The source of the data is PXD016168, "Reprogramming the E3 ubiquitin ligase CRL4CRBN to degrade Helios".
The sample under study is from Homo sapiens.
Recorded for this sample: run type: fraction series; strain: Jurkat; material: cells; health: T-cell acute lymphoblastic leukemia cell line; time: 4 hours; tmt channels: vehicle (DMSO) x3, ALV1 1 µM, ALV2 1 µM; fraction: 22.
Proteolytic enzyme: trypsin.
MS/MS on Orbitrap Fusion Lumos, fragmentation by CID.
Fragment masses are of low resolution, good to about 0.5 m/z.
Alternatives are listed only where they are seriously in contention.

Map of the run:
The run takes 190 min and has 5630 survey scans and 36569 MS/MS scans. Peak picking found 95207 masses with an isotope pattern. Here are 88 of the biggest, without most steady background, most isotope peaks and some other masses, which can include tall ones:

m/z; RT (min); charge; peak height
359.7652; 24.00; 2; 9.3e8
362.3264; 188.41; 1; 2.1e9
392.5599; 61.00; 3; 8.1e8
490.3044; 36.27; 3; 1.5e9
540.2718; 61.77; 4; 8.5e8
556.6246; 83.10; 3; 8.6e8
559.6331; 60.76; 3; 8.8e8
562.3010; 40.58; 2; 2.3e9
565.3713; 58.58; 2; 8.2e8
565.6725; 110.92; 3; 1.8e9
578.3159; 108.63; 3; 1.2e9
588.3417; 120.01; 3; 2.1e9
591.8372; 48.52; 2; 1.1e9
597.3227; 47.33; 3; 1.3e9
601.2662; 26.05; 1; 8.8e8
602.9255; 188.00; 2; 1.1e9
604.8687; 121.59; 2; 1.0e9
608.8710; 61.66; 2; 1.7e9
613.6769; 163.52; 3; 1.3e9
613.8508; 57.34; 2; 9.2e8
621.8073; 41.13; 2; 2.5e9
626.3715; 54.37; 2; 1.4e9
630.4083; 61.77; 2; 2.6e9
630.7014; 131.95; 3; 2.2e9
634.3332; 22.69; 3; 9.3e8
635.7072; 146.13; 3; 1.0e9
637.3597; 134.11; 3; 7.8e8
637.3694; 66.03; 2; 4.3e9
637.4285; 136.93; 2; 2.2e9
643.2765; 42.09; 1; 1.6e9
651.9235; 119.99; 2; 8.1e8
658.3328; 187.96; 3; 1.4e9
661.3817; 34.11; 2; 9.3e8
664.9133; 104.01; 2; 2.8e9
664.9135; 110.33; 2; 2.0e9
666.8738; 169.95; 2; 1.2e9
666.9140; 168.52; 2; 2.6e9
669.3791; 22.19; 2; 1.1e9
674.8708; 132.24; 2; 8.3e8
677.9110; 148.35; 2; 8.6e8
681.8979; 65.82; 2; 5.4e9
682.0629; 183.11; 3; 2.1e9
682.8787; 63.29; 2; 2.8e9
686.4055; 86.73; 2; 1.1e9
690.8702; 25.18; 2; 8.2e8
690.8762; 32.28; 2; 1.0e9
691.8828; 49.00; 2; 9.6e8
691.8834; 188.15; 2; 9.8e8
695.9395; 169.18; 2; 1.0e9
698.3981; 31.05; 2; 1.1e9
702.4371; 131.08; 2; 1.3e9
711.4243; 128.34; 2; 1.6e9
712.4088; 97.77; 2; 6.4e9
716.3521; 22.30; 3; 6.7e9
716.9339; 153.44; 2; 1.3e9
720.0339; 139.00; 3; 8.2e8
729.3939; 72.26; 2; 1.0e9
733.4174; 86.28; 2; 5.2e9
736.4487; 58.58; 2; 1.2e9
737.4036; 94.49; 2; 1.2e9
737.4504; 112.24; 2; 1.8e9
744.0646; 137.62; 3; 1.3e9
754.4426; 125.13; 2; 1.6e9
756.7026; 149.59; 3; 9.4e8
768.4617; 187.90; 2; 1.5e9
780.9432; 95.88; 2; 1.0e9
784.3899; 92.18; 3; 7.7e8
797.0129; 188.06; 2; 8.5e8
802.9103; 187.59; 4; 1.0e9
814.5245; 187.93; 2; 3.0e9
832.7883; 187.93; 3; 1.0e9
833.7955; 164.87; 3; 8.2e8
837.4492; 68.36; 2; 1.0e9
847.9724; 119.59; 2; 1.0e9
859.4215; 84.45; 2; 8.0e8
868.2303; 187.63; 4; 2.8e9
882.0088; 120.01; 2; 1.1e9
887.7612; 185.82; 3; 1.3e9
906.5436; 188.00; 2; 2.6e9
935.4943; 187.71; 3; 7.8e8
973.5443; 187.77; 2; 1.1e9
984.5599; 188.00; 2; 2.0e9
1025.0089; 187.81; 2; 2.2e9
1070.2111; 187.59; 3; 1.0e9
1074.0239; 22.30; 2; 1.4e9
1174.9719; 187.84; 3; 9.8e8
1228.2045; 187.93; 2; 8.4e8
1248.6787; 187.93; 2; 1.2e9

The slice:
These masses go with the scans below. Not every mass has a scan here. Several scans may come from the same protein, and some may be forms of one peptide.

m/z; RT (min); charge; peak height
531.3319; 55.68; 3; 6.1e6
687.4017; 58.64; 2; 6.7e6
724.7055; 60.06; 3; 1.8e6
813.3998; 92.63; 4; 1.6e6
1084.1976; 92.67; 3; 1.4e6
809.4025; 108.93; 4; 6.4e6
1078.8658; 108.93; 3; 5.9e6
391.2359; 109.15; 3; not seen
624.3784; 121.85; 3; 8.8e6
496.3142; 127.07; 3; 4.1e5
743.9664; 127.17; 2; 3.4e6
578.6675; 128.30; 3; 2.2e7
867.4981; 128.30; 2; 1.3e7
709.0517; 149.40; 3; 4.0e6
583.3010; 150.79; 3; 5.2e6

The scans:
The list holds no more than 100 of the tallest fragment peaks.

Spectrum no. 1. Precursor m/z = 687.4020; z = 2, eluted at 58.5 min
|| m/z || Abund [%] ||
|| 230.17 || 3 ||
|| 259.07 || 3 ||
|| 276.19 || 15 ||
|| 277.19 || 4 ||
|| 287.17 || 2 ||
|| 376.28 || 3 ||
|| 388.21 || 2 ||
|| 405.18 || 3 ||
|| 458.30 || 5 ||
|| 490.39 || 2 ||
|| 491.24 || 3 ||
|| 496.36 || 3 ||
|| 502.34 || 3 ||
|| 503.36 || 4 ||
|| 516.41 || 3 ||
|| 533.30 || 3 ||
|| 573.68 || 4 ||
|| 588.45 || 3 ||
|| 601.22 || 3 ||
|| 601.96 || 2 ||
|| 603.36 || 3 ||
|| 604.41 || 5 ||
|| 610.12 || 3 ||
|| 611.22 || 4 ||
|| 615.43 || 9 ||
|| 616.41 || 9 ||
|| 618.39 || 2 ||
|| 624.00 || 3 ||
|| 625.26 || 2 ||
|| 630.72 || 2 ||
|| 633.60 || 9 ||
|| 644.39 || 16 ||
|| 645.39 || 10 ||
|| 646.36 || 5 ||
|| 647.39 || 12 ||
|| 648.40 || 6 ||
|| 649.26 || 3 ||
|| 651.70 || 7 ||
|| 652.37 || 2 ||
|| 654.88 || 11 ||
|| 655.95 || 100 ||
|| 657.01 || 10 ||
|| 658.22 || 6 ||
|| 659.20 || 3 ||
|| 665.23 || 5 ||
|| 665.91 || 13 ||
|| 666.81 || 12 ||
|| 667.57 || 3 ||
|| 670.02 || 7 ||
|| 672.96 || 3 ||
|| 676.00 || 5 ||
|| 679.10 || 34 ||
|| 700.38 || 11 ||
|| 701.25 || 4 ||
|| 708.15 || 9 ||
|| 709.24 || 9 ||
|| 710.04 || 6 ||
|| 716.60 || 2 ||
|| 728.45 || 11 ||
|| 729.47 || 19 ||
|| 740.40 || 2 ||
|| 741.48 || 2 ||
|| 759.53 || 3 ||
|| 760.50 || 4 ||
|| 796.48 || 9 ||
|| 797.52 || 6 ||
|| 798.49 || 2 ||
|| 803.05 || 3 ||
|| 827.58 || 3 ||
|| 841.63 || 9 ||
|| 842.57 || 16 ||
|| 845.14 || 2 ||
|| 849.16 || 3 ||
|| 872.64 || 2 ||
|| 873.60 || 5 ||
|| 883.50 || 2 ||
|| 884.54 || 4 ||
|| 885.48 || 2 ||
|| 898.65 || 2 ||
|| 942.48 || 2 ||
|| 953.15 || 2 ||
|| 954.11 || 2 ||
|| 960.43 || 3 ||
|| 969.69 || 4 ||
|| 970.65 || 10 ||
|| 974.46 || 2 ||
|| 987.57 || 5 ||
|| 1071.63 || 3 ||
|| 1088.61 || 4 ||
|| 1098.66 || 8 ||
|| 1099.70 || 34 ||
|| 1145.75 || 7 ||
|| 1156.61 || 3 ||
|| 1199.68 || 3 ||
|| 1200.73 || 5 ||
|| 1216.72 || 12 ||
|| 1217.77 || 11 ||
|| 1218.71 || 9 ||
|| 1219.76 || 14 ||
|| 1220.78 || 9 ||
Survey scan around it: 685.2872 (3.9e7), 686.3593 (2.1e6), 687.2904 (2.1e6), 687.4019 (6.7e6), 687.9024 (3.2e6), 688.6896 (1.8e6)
Annotated peaks:
276.19  y(2)
405.18  y(3)
533.30  y(4)
759.53  y(6)
872.64  y(7)
287.17  b(1)
502.34  b(3)
615.43  b(4)
728.45  b(5)
841.63  b(6)
1098.66  b(8)
1199.68  b(9)
741.48  y(6)-H2O
Interpretation: [TMT6plex]-GTNLIIQETR (prob. 0.90)

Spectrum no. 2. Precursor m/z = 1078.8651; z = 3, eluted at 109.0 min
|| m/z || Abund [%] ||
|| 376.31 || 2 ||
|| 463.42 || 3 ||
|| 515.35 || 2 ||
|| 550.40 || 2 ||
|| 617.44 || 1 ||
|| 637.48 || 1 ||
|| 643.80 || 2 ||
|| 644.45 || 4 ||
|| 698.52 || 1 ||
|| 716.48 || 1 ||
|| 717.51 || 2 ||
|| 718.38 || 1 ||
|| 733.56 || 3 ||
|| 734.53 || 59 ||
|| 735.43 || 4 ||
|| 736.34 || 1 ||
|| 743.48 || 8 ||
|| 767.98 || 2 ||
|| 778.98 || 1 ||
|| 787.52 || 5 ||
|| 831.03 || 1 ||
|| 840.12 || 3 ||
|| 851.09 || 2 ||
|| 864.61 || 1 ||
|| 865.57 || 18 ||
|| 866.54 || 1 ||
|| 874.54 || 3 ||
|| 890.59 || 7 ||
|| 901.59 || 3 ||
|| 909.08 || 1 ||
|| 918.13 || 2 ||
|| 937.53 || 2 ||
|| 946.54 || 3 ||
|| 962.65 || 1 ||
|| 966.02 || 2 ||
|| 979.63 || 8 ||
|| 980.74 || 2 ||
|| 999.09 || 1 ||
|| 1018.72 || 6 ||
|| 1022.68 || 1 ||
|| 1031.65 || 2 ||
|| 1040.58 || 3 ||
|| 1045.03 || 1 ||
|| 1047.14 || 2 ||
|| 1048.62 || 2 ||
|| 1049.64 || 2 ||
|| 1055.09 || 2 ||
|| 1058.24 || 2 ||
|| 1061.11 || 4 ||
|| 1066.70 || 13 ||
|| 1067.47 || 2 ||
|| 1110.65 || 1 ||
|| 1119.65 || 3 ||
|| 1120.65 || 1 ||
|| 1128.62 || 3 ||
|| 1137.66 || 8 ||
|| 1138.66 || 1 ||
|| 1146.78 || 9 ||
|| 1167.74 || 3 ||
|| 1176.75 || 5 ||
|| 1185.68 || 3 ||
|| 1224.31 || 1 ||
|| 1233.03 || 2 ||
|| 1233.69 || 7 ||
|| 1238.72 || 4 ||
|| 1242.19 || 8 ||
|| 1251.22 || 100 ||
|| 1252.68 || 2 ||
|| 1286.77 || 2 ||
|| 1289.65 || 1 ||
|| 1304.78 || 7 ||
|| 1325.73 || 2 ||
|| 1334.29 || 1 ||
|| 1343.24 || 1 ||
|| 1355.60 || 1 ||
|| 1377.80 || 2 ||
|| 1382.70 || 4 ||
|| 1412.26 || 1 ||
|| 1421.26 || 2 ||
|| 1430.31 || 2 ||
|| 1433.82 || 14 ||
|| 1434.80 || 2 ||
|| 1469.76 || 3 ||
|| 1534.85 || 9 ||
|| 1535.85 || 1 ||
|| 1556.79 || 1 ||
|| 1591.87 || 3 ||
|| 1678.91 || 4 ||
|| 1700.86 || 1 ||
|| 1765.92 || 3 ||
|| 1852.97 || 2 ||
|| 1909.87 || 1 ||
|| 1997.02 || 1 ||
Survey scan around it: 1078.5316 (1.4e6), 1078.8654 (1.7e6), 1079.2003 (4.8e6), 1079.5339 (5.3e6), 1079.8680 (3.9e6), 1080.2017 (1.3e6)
Annotated peaks:
376.31  y(1)
463.42  y(2)
550.40  y(3)
734.53  y(5)
865.57  y(6)
979.63  y(7)
1066.70  y(8)
1137.66  y(9)
1238.72  y(10)
1325.73  y(11)
1382.70  y(12)
1469.76  y(13)
1556.79  y(14)
1700.86  y(16)
901.59  y(17) 2+
644.45  b(4)
743.48  b(5)
890.59  b(6)
1018.72  b(7)
1146.78  b(8)
1233.69  b(9)
1304.78  b(10)
1433.82  b(11)
1534.85  b(12)
767.98  b(12) 2+
1591.87  b(13)
1678.91  b(14)
840.12  b(14) 2+
1765.92  b(15)
1852.97  b(16)
1997.02  b(18)
1185.68  b(22) 2+
1251.22  b(23) 2+
1430.31  b(27) 2+
874.54  b(15)-H2O 2+
918.13  b(16)-H2O 2+
946.54  b(17)-H2O 2+
1040.58  b(19)-H2O 2+
1176.75  b(22)-H2O 2+
1242.19  b(23)-H2O 2+
1421.26  b(27)-H2O 2+
866.54  y(6) isotope
980.74  y(7) isotope
1138.66  y(9) isotope
1434.80  b(11) isotope
1535.85  b(12) isotope
Interpretation: [TMT6plex]-ATIEVFQQSAETGSSSGSTASNMPSSSK[TMT6plex] (prob. 0.99)

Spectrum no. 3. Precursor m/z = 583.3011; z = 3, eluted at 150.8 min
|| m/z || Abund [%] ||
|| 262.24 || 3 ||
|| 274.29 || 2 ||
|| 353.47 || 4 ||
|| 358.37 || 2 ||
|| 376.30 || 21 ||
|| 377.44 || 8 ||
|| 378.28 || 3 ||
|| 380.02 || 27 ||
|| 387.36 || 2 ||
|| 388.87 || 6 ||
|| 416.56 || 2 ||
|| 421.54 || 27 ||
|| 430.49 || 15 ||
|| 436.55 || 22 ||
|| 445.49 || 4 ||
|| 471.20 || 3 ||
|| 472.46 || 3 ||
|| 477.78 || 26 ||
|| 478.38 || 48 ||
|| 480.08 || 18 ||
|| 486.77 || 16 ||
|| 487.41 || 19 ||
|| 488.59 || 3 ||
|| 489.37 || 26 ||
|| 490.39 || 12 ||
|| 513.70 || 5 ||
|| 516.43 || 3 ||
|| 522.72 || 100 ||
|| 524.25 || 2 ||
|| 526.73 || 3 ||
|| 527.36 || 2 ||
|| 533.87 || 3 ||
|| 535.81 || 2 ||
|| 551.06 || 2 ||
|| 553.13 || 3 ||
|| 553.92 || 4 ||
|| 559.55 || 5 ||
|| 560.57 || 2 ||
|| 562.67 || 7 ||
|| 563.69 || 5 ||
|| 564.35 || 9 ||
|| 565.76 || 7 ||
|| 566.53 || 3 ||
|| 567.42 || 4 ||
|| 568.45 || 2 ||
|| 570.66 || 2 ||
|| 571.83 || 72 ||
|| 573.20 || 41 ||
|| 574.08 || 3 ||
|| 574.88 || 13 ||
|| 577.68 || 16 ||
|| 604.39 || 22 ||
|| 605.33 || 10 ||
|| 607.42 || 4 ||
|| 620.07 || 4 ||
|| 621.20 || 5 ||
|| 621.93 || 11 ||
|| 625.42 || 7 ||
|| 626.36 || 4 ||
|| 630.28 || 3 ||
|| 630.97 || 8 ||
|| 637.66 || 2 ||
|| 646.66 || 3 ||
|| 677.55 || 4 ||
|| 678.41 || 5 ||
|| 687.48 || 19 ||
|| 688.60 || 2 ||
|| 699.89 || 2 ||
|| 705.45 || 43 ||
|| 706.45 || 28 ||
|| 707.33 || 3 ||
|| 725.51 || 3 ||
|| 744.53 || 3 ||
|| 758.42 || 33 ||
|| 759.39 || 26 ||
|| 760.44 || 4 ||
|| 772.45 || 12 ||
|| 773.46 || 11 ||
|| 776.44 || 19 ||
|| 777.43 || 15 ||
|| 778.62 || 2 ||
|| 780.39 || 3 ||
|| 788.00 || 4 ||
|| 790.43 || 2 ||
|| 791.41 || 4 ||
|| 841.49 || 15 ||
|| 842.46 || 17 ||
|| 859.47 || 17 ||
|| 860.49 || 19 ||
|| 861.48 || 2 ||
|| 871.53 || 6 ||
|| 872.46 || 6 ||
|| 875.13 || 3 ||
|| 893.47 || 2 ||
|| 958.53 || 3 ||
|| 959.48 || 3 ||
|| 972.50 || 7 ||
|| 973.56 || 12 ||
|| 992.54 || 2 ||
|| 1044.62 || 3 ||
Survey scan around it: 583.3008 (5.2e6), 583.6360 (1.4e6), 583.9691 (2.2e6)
Annotated peaks:
262.24  y(2)
376.30  y(3)
489.37  y(4)
604.39  y(5)
705.45  y(6)
776.44  y(7)
388.87  y(7) 2+
524.25  b(2)
625.42  b(3)
772.45  b(4)
859.47  b(5)
430.49  b(5) 2+
972.50  b(6)
486.77  b(6) 2+
522.72  b(7) 2+
573.20  b(8) 2+
607.42  b(3)-H2O
841.49  b(5)-H2O
577.68  p-H2O 3+
605.33  y(5) isotope
Interpretation: [TMT6plex]-MYTFSLATDLNSR (prob. 0.99)

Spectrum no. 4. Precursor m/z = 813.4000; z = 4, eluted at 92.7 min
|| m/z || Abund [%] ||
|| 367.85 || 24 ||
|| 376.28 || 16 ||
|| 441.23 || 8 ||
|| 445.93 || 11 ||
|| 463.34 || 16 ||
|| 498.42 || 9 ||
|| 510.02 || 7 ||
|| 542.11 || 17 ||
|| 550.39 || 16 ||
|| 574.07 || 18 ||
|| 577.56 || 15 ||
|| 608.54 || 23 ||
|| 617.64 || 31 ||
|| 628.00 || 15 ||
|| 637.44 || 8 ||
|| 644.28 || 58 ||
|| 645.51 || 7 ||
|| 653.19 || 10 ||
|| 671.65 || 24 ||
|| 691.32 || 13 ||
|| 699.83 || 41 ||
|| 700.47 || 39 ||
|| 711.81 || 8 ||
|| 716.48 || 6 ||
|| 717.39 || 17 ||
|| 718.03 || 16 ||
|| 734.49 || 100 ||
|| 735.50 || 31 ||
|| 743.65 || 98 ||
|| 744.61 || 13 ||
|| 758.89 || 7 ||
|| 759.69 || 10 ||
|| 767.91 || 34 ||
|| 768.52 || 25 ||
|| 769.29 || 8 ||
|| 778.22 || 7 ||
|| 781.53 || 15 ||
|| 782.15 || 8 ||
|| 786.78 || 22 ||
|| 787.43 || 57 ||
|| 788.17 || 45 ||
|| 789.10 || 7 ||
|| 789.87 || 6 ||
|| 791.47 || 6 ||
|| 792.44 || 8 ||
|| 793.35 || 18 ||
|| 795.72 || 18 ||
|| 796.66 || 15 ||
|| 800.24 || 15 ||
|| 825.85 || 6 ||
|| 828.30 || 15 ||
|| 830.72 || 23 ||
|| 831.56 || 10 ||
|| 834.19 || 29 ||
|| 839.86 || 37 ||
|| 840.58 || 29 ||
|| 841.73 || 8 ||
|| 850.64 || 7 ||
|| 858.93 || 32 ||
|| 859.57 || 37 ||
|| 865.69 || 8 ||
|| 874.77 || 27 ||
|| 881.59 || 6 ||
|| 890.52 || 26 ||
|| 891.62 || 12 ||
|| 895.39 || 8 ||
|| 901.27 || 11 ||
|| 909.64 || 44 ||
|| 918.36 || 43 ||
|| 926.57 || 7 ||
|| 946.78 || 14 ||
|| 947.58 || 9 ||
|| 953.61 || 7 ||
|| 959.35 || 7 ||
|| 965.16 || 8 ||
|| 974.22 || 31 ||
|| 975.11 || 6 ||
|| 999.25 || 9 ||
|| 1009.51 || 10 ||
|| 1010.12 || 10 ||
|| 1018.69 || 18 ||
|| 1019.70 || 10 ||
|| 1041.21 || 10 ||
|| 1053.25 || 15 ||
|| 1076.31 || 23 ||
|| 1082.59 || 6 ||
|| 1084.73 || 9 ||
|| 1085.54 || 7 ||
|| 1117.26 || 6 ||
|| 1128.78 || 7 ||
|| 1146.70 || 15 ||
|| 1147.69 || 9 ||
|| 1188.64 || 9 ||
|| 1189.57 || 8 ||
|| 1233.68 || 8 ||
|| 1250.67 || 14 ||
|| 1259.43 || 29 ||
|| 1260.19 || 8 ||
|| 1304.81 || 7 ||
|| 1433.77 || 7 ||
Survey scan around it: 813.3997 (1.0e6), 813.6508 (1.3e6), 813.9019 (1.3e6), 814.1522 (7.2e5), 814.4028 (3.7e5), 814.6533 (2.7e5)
Relative to scan 2, the neutral mass is about 16.00 Da heavier. The peaks in common include scan 2's b(9), b(10), b(11), b(14) 2+, y(1), y(2), y(3) and y(5). Shifted by that mass, divided by the ion's charge: scan 2's b(23) 2+ to 1259.43, y(6) to 881.59, y(8) to 1082.59, y(17) 2+ to 909.64.
Annotated peaks:
376.28  y(1)
463.34  y(2)
550.39  y(3)
637.44  y(4)
734.49  y(5)
367.85  y(5) 2+
881.59  y(6)
441.23  y(6) 2+
1082.59  y(8)
577.56  y(9) 2+
628.00  y(10) 2+
671.65  y(11) 2+
699.83  y(12) 2+
786.78  y(14) 2+
830.72  y(15) 2+
858.93  y(16) 2+
909.64  y(17) 2+
974.22  y(18) 2+
1009.51  y(19) 2+
1053.25  y(20) 2+
1117.26  y(21) 2+
644.28  b(4)
890.52  b(6)
1018.69  b(7)
1146.70  b(8)
1233.68  b(9)
1304.81  b(10)
1433.77  b(11)
839.86  b(14) 2+
999.25  b(18) 2+
1259.43  b(23) 2+
716.48  y(5)-H2O
717.39  y(5)-NH3 or b(11) 2+
743.65  b(5) or y(13) 2+
735.50  y(5) isotope
891.62  b(6) isotope
1019.70  b(7) isotope
1147.69  b(8) isotope
Interpretation: [TMT6plex]-ATIEVFQQSAETGSSSGSTASNM[Oxidation]PSSSK[TMT6plex] (prob. 0.99)

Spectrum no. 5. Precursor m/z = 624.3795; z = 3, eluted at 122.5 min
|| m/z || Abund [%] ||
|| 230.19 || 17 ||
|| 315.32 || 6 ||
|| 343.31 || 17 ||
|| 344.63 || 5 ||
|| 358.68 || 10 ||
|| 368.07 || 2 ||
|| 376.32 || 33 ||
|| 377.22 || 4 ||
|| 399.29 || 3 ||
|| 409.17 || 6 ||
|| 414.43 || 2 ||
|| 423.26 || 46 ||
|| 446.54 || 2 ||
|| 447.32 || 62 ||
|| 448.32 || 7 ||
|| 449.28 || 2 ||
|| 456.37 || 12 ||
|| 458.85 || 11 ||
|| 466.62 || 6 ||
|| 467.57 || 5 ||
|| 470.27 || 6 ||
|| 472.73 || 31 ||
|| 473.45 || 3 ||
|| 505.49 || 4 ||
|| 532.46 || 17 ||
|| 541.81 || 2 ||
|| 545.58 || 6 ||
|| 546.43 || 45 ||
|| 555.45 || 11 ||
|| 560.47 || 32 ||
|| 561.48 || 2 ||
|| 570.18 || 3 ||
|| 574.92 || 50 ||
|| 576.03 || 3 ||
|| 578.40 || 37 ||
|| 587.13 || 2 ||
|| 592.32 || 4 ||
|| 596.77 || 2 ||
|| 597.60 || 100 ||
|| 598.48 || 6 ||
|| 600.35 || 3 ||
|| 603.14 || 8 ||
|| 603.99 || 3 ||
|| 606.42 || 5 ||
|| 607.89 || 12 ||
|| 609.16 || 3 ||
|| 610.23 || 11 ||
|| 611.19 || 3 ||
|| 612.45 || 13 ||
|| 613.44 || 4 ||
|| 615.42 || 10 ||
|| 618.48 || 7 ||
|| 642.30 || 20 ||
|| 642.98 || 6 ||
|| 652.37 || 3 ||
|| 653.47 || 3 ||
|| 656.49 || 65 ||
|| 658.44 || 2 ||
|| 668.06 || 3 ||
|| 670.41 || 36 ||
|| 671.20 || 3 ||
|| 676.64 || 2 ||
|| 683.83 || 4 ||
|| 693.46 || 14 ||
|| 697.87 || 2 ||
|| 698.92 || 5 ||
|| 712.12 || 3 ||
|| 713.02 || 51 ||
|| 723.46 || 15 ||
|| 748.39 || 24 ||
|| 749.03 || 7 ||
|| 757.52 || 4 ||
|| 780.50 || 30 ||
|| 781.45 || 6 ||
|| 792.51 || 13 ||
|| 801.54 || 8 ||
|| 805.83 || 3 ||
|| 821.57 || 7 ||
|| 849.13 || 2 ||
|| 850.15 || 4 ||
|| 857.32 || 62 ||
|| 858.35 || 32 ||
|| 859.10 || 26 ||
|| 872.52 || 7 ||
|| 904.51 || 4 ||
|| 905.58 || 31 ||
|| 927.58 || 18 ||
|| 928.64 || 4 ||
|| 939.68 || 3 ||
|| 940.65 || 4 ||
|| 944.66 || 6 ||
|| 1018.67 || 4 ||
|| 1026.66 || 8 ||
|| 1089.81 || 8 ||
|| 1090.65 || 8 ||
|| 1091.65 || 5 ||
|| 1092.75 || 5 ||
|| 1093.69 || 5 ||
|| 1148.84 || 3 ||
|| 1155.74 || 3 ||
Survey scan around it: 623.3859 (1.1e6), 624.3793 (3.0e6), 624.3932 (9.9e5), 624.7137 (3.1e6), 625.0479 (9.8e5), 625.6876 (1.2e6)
Annotated peaks:
376.32  y(1)
447.32  y(2)
560.47  y(3)
723.46  y(4)
780.50  y(5)
927.58  y(6)
1026.66  y(7)
1155.74  y(8)
578.40  y(8) 2+
642.98  y(9) 2+
358.68  b(2) 2+
423.26  b(3) 2+
944.66  b(4)
472.73  b(4) 2+
546.43  b(5) 2+
1148.84  b(6)
574.92  b(6) 2+
656.49  b(7) 2+
713.02  b(8) 2+
748.39  b(9) 2+
377.22  y(1) isotope
448.32  y(2) isotope
561.48  y(3) isotope
781.45  y(5) isotope
928.64  y(6) isotope
Interpretation: [TMT6plex]-K[TMT6plex]EEVFGYLAK[TMT6plex] (prob. 0.99)

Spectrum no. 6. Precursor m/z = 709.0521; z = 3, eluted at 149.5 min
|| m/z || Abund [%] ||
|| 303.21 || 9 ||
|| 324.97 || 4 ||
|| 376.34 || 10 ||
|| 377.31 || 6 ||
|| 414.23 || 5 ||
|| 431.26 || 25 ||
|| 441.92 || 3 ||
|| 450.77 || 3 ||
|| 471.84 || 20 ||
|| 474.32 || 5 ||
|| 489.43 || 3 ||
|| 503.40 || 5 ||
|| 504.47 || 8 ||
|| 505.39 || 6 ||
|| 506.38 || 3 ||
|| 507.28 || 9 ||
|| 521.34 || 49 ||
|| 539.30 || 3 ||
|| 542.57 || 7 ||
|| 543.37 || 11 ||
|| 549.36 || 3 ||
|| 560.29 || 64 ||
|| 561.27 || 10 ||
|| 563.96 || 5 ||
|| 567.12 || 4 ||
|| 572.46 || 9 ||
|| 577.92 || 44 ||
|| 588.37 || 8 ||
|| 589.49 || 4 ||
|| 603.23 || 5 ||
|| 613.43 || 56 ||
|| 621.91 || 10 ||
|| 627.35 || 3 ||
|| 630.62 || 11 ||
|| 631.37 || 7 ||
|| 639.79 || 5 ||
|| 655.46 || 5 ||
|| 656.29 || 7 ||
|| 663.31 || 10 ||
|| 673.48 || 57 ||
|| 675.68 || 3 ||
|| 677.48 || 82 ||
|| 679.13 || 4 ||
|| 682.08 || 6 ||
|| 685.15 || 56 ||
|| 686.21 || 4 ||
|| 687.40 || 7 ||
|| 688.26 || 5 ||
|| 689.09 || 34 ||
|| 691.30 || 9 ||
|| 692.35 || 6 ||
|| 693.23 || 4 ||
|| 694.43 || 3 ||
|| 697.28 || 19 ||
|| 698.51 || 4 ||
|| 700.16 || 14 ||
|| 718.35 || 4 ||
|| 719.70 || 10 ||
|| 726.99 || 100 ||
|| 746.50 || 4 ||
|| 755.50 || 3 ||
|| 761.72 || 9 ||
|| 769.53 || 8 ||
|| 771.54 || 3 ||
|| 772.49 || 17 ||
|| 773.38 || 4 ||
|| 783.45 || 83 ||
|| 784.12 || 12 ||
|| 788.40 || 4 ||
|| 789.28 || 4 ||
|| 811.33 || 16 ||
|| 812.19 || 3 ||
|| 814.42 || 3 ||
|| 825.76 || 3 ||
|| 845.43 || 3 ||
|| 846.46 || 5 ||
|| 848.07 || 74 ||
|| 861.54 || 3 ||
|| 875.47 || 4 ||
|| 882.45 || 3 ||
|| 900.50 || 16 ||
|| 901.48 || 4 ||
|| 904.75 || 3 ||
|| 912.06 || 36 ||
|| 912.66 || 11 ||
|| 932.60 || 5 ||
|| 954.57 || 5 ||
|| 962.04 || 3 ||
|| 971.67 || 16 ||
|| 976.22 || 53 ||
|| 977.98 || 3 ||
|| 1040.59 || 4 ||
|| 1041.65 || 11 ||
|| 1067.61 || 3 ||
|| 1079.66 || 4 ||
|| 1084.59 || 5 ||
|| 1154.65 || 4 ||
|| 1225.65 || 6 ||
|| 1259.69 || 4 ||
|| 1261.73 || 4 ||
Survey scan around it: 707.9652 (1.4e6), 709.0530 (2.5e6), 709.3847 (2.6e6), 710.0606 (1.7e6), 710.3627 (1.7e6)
Annotated peaks:
303.21  y(2)
431.26  y(3)
560.29  y(4)
673.48  y(5)
772.49  y(6)
900.50  y(7)
971.67  y(8)
1084.59  y(9)
814.42  b(5)
471.84  b(6) 2+
1041.65  b(7)
521.34  b(7) 2+
1154.65  b(8)
577.92  b(8) 2+
1225.65  b(9)
613.43  b(9) 2+
677.48  b(10) 2+
726.99  b(11) 2+
783.45  b(12) 2+
848.07  b(13) 2+
912.06  b(14) 2+
976.22  b(15) 2+
414.23  y(3)-NH3
755.50  y(6)-NH3
561.27  y(4) isotope
773.38  y(6) isotope
901.48  y(7) isotope
Interpretation: [TMT6plex]-HSC[Carbamidomethyl]SLQVLAQVLEQQR (prob. 0.99)

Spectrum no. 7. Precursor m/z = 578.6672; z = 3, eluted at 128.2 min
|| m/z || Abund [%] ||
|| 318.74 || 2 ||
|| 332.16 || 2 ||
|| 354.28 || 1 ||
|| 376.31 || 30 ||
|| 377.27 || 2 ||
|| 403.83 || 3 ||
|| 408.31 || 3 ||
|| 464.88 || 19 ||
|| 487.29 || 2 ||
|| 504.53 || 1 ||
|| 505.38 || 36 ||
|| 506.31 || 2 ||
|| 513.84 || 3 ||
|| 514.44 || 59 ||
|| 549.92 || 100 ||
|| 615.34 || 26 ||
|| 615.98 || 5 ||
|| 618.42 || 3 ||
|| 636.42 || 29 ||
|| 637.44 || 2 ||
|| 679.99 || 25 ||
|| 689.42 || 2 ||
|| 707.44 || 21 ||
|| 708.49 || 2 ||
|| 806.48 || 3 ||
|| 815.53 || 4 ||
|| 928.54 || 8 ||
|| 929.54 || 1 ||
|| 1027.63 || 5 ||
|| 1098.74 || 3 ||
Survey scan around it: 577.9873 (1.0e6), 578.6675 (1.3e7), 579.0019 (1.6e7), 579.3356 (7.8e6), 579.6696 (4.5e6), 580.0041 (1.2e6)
Annotated peaks:
376.31  y(1)
505.38  y(2)
636.42  y(3)
707.44  y(4)
806.48  y(5)
403.83  y(5) 2+
815.53  b(6)
408.31  b(6) 2+
928.54  b(7)
464.88  b(7) 2+
1027.63  b(8)
514.44  b(8) 2+
1098.74  b(9)
549.92  b(9) 2+
615.34  b(10) 2+
618.42  y(3)-H2O
679.99  b(11) 2+ or y(11)-H2O 2+
377.27  y(1) isotope
506.31  y(2) isotope
637.44  y(3) isotope
708.49  y(4) isotope
929.54  b(7) isotope
Interpretation: [TMT6plex]-QVATDALVAMEK[TMT6plex] (prob. 0.99)

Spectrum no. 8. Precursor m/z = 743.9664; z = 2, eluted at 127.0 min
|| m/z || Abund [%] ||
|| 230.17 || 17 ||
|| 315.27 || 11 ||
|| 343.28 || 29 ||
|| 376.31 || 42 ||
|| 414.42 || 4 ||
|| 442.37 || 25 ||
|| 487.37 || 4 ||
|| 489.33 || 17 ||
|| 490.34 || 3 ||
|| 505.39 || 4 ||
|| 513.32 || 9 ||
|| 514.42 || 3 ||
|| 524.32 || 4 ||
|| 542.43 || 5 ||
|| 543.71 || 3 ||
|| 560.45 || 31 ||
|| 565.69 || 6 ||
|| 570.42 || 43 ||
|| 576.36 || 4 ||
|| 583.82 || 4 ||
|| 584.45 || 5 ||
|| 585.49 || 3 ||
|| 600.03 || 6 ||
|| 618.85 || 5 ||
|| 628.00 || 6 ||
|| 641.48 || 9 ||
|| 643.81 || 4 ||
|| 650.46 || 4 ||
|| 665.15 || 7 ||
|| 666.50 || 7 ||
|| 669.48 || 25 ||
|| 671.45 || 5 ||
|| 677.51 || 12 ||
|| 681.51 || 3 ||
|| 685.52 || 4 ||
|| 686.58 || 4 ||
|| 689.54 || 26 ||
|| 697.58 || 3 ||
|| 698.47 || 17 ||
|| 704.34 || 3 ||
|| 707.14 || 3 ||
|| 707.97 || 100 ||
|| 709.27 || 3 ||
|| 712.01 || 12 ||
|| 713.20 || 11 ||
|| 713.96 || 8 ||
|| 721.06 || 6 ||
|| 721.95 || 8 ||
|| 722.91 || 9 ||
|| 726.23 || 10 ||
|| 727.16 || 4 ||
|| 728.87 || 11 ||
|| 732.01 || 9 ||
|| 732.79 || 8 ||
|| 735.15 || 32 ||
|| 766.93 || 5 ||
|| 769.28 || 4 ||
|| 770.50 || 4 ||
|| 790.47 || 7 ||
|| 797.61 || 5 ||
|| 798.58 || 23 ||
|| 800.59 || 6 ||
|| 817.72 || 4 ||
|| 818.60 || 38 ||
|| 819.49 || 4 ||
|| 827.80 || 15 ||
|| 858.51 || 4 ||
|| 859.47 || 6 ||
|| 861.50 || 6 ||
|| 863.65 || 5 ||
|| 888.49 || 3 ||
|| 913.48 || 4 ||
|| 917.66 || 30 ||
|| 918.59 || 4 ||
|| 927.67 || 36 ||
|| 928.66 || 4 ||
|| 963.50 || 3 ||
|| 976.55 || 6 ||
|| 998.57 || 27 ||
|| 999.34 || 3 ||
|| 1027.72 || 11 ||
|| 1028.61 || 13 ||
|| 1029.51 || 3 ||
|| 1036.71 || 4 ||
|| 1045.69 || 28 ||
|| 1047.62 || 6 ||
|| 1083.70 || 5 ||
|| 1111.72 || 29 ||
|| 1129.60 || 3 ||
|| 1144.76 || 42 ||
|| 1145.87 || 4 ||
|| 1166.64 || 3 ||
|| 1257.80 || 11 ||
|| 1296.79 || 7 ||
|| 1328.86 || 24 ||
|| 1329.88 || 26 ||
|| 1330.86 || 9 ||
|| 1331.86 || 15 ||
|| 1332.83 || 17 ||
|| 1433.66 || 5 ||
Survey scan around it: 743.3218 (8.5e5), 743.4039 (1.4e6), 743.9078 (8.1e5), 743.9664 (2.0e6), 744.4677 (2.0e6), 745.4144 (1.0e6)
Annotated peaks:
376.31  y(1)
489.33  y(2)
560.45  y(3)
689.54  y(4)
818.60  y(5)
917.66  y(6)
1045.69  y(7)
1144.76  y(8)
343.28  b(1)
442.37  b(2)
570.42  b(3)
669.48  b(4)
798.58  b(5)
927.67  b(6)
998.57  b(7)
1111.72  b(8)
671.45  y(4)-H2O
800.59  y(5)-H2O
1027.72  y(7)-H2O
1028.61  y(7)-NH3
315.27  a(1)
414.42  a(2)
641.48  a(4)
1083.70  a(8)
735.15  p-H2O 2+
490.34  y(2) isotope
819.49  y(5) isotope
918.59  y(6) isotope
928.66  b(6) isotope
1029.51  y(7)-NH3 isotope
1145.87  y(8) isotope
Interpretation: [TMT6plex]-LVQVEEAIK[TMT6plex] (prob. 0.99)

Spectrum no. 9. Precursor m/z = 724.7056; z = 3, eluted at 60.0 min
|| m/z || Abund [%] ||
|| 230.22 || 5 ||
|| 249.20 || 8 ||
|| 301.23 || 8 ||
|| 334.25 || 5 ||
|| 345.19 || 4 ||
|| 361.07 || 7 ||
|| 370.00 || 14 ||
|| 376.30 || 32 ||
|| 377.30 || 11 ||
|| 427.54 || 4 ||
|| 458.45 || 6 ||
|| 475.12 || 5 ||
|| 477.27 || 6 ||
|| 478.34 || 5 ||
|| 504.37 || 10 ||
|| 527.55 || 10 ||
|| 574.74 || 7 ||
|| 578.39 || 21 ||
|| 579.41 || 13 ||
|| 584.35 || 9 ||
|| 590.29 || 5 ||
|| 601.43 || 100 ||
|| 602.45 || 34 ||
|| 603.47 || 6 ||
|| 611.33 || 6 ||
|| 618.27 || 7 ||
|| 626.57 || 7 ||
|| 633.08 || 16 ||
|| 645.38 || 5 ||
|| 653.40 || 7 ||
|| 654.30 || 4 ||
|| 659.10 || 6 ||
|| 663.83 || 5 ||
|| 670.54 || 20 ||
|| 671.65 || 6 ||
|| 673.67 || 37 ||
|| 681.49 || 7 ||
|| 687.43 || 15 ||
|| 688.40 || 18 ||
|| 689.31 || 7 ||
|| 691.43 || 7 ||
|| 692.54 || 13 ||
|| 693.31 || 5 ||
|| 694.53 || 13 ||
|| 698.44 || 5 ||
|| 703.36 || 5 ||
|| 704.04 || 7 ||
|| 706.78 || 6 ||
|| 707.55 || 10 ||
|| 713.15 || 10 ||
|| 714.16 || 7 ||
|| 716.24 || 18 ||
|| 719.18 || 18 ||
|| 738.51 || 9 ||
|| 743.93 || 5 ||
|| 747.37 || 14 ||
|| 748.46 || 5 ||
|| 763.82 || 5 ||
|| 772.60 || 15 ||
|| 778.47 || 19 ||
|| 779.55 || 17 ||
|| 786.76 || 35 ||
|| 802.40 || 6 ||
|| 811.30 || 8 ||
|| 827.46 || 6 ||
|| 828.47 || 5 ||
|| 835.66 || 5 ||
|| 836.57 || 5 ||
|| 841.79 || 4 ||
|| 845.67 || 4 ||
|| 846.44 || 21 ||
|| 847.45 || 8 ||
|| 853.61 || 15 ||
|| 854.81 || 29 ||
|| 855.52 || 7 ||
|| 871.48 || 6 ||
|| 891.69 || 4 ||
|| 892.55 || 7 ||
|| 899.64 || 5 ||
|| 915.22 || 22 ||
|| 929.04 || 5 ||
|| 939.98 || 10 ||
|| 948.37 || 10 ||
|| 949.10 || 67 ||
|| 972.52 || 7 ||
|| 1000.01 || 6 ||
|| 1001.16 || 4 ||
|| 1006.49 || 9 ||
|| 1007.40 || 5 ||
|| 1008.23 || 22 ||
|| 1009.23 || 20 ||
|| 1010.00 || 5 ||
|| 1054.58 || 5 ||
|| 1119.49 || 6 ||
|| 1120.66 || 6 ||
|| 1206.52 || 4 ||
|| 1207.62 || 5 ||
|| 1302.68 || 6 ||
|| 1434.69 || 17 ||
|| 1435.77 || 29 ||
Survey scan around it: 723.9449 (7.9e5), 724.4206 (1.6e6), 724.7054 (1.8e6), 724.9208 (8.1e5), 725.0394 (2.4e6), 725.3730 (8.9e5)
Annotated peaks:
376.30  y(1)
504.37  y(2)
601.43  y(3)
301.23  y(3) 2+
738.51  y(4)
370.00  y(4) 2+
853.61  y(5)
527.55  y(7) 2+
663.83  y(9) 2+
345.19  b(1)
618.27  b(4)
747.37  b(5)
846.44  b(6)
1006.49  b(7)
1119.49  b(8)
1206.52  b(9)
1434.69  b(11)
786.76  b(12) 2+
377.30  y(1) isotope
602.45  y(3) isotope
748.46  b(5) isotope
847.45  b(6) isotope
1007.40  b(7) isotope
Interpretation: [TMT6plex]-DGSEEVC[Carbamidomethyl]LSIDHPQK[TMT6plex] (prob. 0.99)

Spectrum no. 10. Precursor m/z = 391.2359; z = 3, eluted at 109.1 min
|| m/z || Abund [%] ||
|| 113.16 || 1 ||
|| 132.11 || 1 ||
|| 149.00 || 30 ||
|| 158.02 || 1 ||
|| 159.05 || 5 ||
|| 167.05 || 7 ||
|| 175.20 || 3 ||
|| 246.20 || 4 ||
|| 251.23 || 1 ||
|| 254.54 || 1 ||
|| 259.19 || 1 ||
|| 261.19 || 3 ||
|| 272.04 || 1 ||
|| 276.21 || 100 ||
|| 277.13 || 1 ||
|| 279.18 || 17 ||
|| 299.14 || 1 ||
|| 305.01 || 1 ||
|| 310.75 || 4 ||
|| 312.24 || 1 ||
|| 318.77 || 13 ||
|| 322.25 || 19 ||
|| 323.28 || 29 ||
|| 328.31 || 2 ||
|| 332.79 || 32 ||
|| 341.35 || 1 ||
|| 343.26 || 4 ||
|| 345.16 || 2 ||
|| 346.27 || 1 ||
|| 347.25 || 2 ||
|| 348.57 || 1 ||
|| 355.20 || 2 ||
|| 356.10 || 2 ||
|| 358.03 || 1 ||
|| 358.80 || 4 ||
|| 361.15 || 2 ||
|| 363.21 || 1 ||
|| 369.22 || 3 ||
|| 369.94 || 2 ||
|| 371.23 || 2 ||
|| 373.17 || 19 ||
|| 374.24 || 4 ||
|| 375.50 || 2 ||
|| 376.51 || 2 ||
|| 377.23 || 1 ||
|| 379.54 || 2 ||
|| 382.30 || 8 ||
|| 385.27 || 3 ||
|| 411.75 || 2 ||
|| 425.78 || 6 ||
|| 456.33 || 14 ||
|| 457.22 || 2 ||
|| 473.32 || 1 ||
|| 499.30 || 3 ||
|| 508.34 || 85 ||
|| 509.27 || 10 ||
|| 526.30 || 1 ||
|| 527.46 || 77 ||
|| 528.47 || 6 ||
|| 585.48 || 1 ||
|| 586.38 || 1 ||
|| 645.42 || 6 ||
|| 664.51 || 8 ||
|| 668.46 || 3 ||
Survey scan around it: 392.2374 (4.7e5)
Annotated peaks:
175.20  y(1)
322.25  y(2)
508.34  y(3)
645.42  y(4)
323.28  y(4) 2+
358.80  y(5) 2+
343.26  b(1)
456.33  b(2)
527.46  b(3)
664.51  b(4)
332.79  b(4) 2+
425.78  b(5) 2+
457.22  b(2) isotope
509.27  y(3) isotope
528.47  b(3) isotope
Interpretation: [TMT6plex]-LIAHWFR (prob. 0.99)

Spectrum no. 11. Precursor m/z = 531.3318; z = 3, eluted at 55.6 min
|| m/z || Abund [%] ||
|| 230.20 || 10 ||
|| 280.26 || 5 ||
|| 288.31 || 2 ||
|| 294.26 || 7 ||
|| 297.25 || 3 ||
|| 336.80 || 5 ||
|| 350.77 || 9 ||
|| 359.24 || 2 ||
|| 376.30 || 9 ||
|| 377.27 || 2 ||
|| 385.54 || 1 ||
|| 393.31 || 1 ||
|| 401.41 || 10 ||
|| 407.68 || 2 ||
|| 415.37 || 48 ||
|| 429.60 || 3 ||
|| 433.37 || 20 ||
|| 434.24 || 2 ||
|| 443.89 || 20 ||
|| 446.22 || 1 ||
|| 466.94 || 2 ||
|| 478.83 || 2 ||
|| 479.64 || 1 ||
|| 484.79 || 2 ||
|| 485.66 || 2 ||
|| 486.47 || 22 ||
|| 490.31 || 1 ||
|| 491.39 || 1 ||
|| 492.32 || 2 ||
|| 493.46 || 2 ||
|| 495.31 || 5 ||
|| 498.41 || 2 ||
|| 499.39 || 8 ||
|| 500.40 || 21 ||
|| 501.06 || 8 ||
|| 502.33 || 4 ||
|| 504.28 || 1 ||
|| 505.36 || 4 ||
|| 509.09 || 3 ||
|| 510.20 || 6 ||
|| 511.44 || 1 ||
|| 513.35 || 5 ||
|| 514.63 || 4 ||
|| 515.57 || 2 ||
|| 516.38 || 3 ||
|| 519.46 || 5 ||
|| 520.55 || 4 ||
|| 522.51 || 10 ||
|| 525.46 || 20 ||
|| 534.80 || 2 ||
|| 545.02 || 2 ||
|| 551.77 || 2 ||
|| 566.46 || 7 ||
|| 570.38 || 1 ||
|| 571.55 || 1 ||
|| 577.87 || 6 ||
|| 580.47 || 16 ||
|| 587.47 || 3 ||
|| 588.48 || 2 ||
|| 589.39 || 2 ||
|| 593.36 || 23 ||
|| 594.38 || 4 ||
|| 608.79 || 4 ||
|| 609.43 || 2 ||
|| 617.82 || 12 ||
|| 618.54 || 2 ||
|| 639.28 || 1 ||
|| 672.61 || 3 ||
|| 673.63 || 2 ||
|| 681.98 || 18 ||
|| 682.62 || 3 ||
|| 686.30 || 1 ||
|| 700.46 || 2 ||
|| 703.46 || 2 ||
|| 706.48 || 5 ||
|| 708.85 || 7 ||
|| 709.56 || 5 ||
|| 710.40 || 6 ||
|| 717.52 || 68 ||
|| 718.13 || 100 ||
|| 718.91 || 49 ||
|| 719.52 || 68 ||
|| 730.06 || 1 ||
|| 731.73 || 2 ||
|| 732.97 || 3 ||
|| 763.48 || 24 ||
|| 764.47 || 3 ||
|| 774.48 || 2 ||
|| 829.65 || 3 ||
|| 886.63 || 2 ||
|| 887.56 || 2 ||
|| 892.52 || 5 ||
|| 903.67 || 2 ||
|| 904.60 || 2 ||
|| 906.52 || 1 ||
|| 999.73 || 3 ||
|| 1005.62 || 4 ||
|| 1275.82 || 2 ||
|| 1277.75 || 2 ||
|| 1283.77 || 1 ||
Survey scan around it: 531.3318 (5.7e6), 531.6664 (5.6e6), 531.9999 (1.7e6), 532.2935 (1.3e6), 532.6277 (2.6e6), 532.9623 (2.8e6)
Annotated peaks:
376.30  y(1)
433.37  y(2)
593.36  y(3)
297.25  y(3) 2+
706.48  y(4)
763.48  y(5)
892.52  y(6)
1005.62  y(7)
587.47  b(1)
294.26  b(1) 2+
700.46  b(2)
350.77  b(2) 2+
829.65  b(3)
443.89  b(4) 2+
999.73  b(5)
500.40  b(5) 2+
580.47  b(6) 2+
359.24  y(1)-NH3
682.62  b(2)-H2O
672.61  a(2)
415.37  y(2)-H2O or b(3) 2+
525.46  p-H2O 3+
377.27  y(1) isotope
434.24  y(2) isotope
594.38  y(3) isotope
764.47  y(5) isotope
Interpretation: [TMT6plex]-K[TMT6plex]LEGLC[Carbamidomethyl]GK[TMT6plex] (prob. 0.99)

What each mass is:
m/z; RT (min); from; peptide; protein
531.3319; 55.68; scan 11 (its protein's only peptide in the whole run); [TMT6plex]-K[TMT6plex]LEGLC[Carbamidomethyl]GK[TMT6plex]; RCBTB1 (rests on one peptide)
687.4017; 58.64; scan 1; [TMT6plex]-GTNLIIQETR; MCM10
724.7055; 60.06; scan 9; [TMT6plex]-DGSEEVC[Carbamidomethyl]LSIDHPQK[TMT6plex]; MCM10
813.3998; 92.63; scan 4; [TMT6plex]-ATIEVFQQSAETGSSSGSTASNM[Oxidation]PSSSK[TMT6plex]; MED12
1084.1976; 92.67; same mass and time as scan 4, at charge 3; [TMT6plex]-ATIEVFQQSAETGSSSGSTASNM[Oxidation]PSSSK[TMT6plex]; MED12
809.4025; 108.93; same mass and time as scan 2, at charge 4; [TMT6plex]-ATIEVFQQSAETGSSSGSTASNMPSSSK[TMT6plex]; MED12
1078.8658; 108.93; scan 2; [TMT6plex]-ATIEVFQQSAETGSSSGSTASNMPSSSK[TMT6plex]; MED12
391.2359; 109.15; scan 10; [TMT6plex]-LIAHWFR; VPS11
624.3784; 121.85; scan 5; [TMT6plex]-K[TMT6plex]EEVFGYLAK[TMT6plex]; MED12
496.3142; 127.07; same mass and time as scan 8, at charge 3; [TMT6plex]-LVQVEEAIK[TMT6plex]; ENKD1
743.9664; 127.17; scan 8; [TMT6plex]-LVQVEEAIK[TMT6plex]; ENKD1
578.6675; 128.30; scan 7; [TMT6plex]-QVATDALVAMEK[TMT6plex]; RTCB
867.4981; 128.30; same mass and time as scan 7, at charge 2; [TMT6plex]-QVATDALVAMEK[TMT6plex]; RTCB
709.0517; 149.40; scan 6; [TMT6plex]-HSC[Carbamidomethyl]SLQVLAQVLEQQR; ENKD1
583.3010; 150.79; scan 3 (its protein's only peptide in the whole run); [TMT6plex]-MYTFSLATDLNSR; UBASH3A (rests on one peptide)

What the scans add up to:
- Scans 1 and 9: 2 peptides of Protein MCM10 homolog (MCM10, Q7L590). These scans cover residues 363-377 and 494-503 of its 875 residues.
- Scans 2, 4 and 5: 2 peptides of Mediator of RNA polymerase II transcription subunit 12 (MED12, Q93074). These scans cover residues 139-148 and 1385-1412 of its 2177 residues.
- Scans 6 and 8: 2 peptides of Enkurin domain-containing protein 1 (ENKD1, Q9H0I2). These scans cover residues 216-231 and 325-333 of its 346 residues.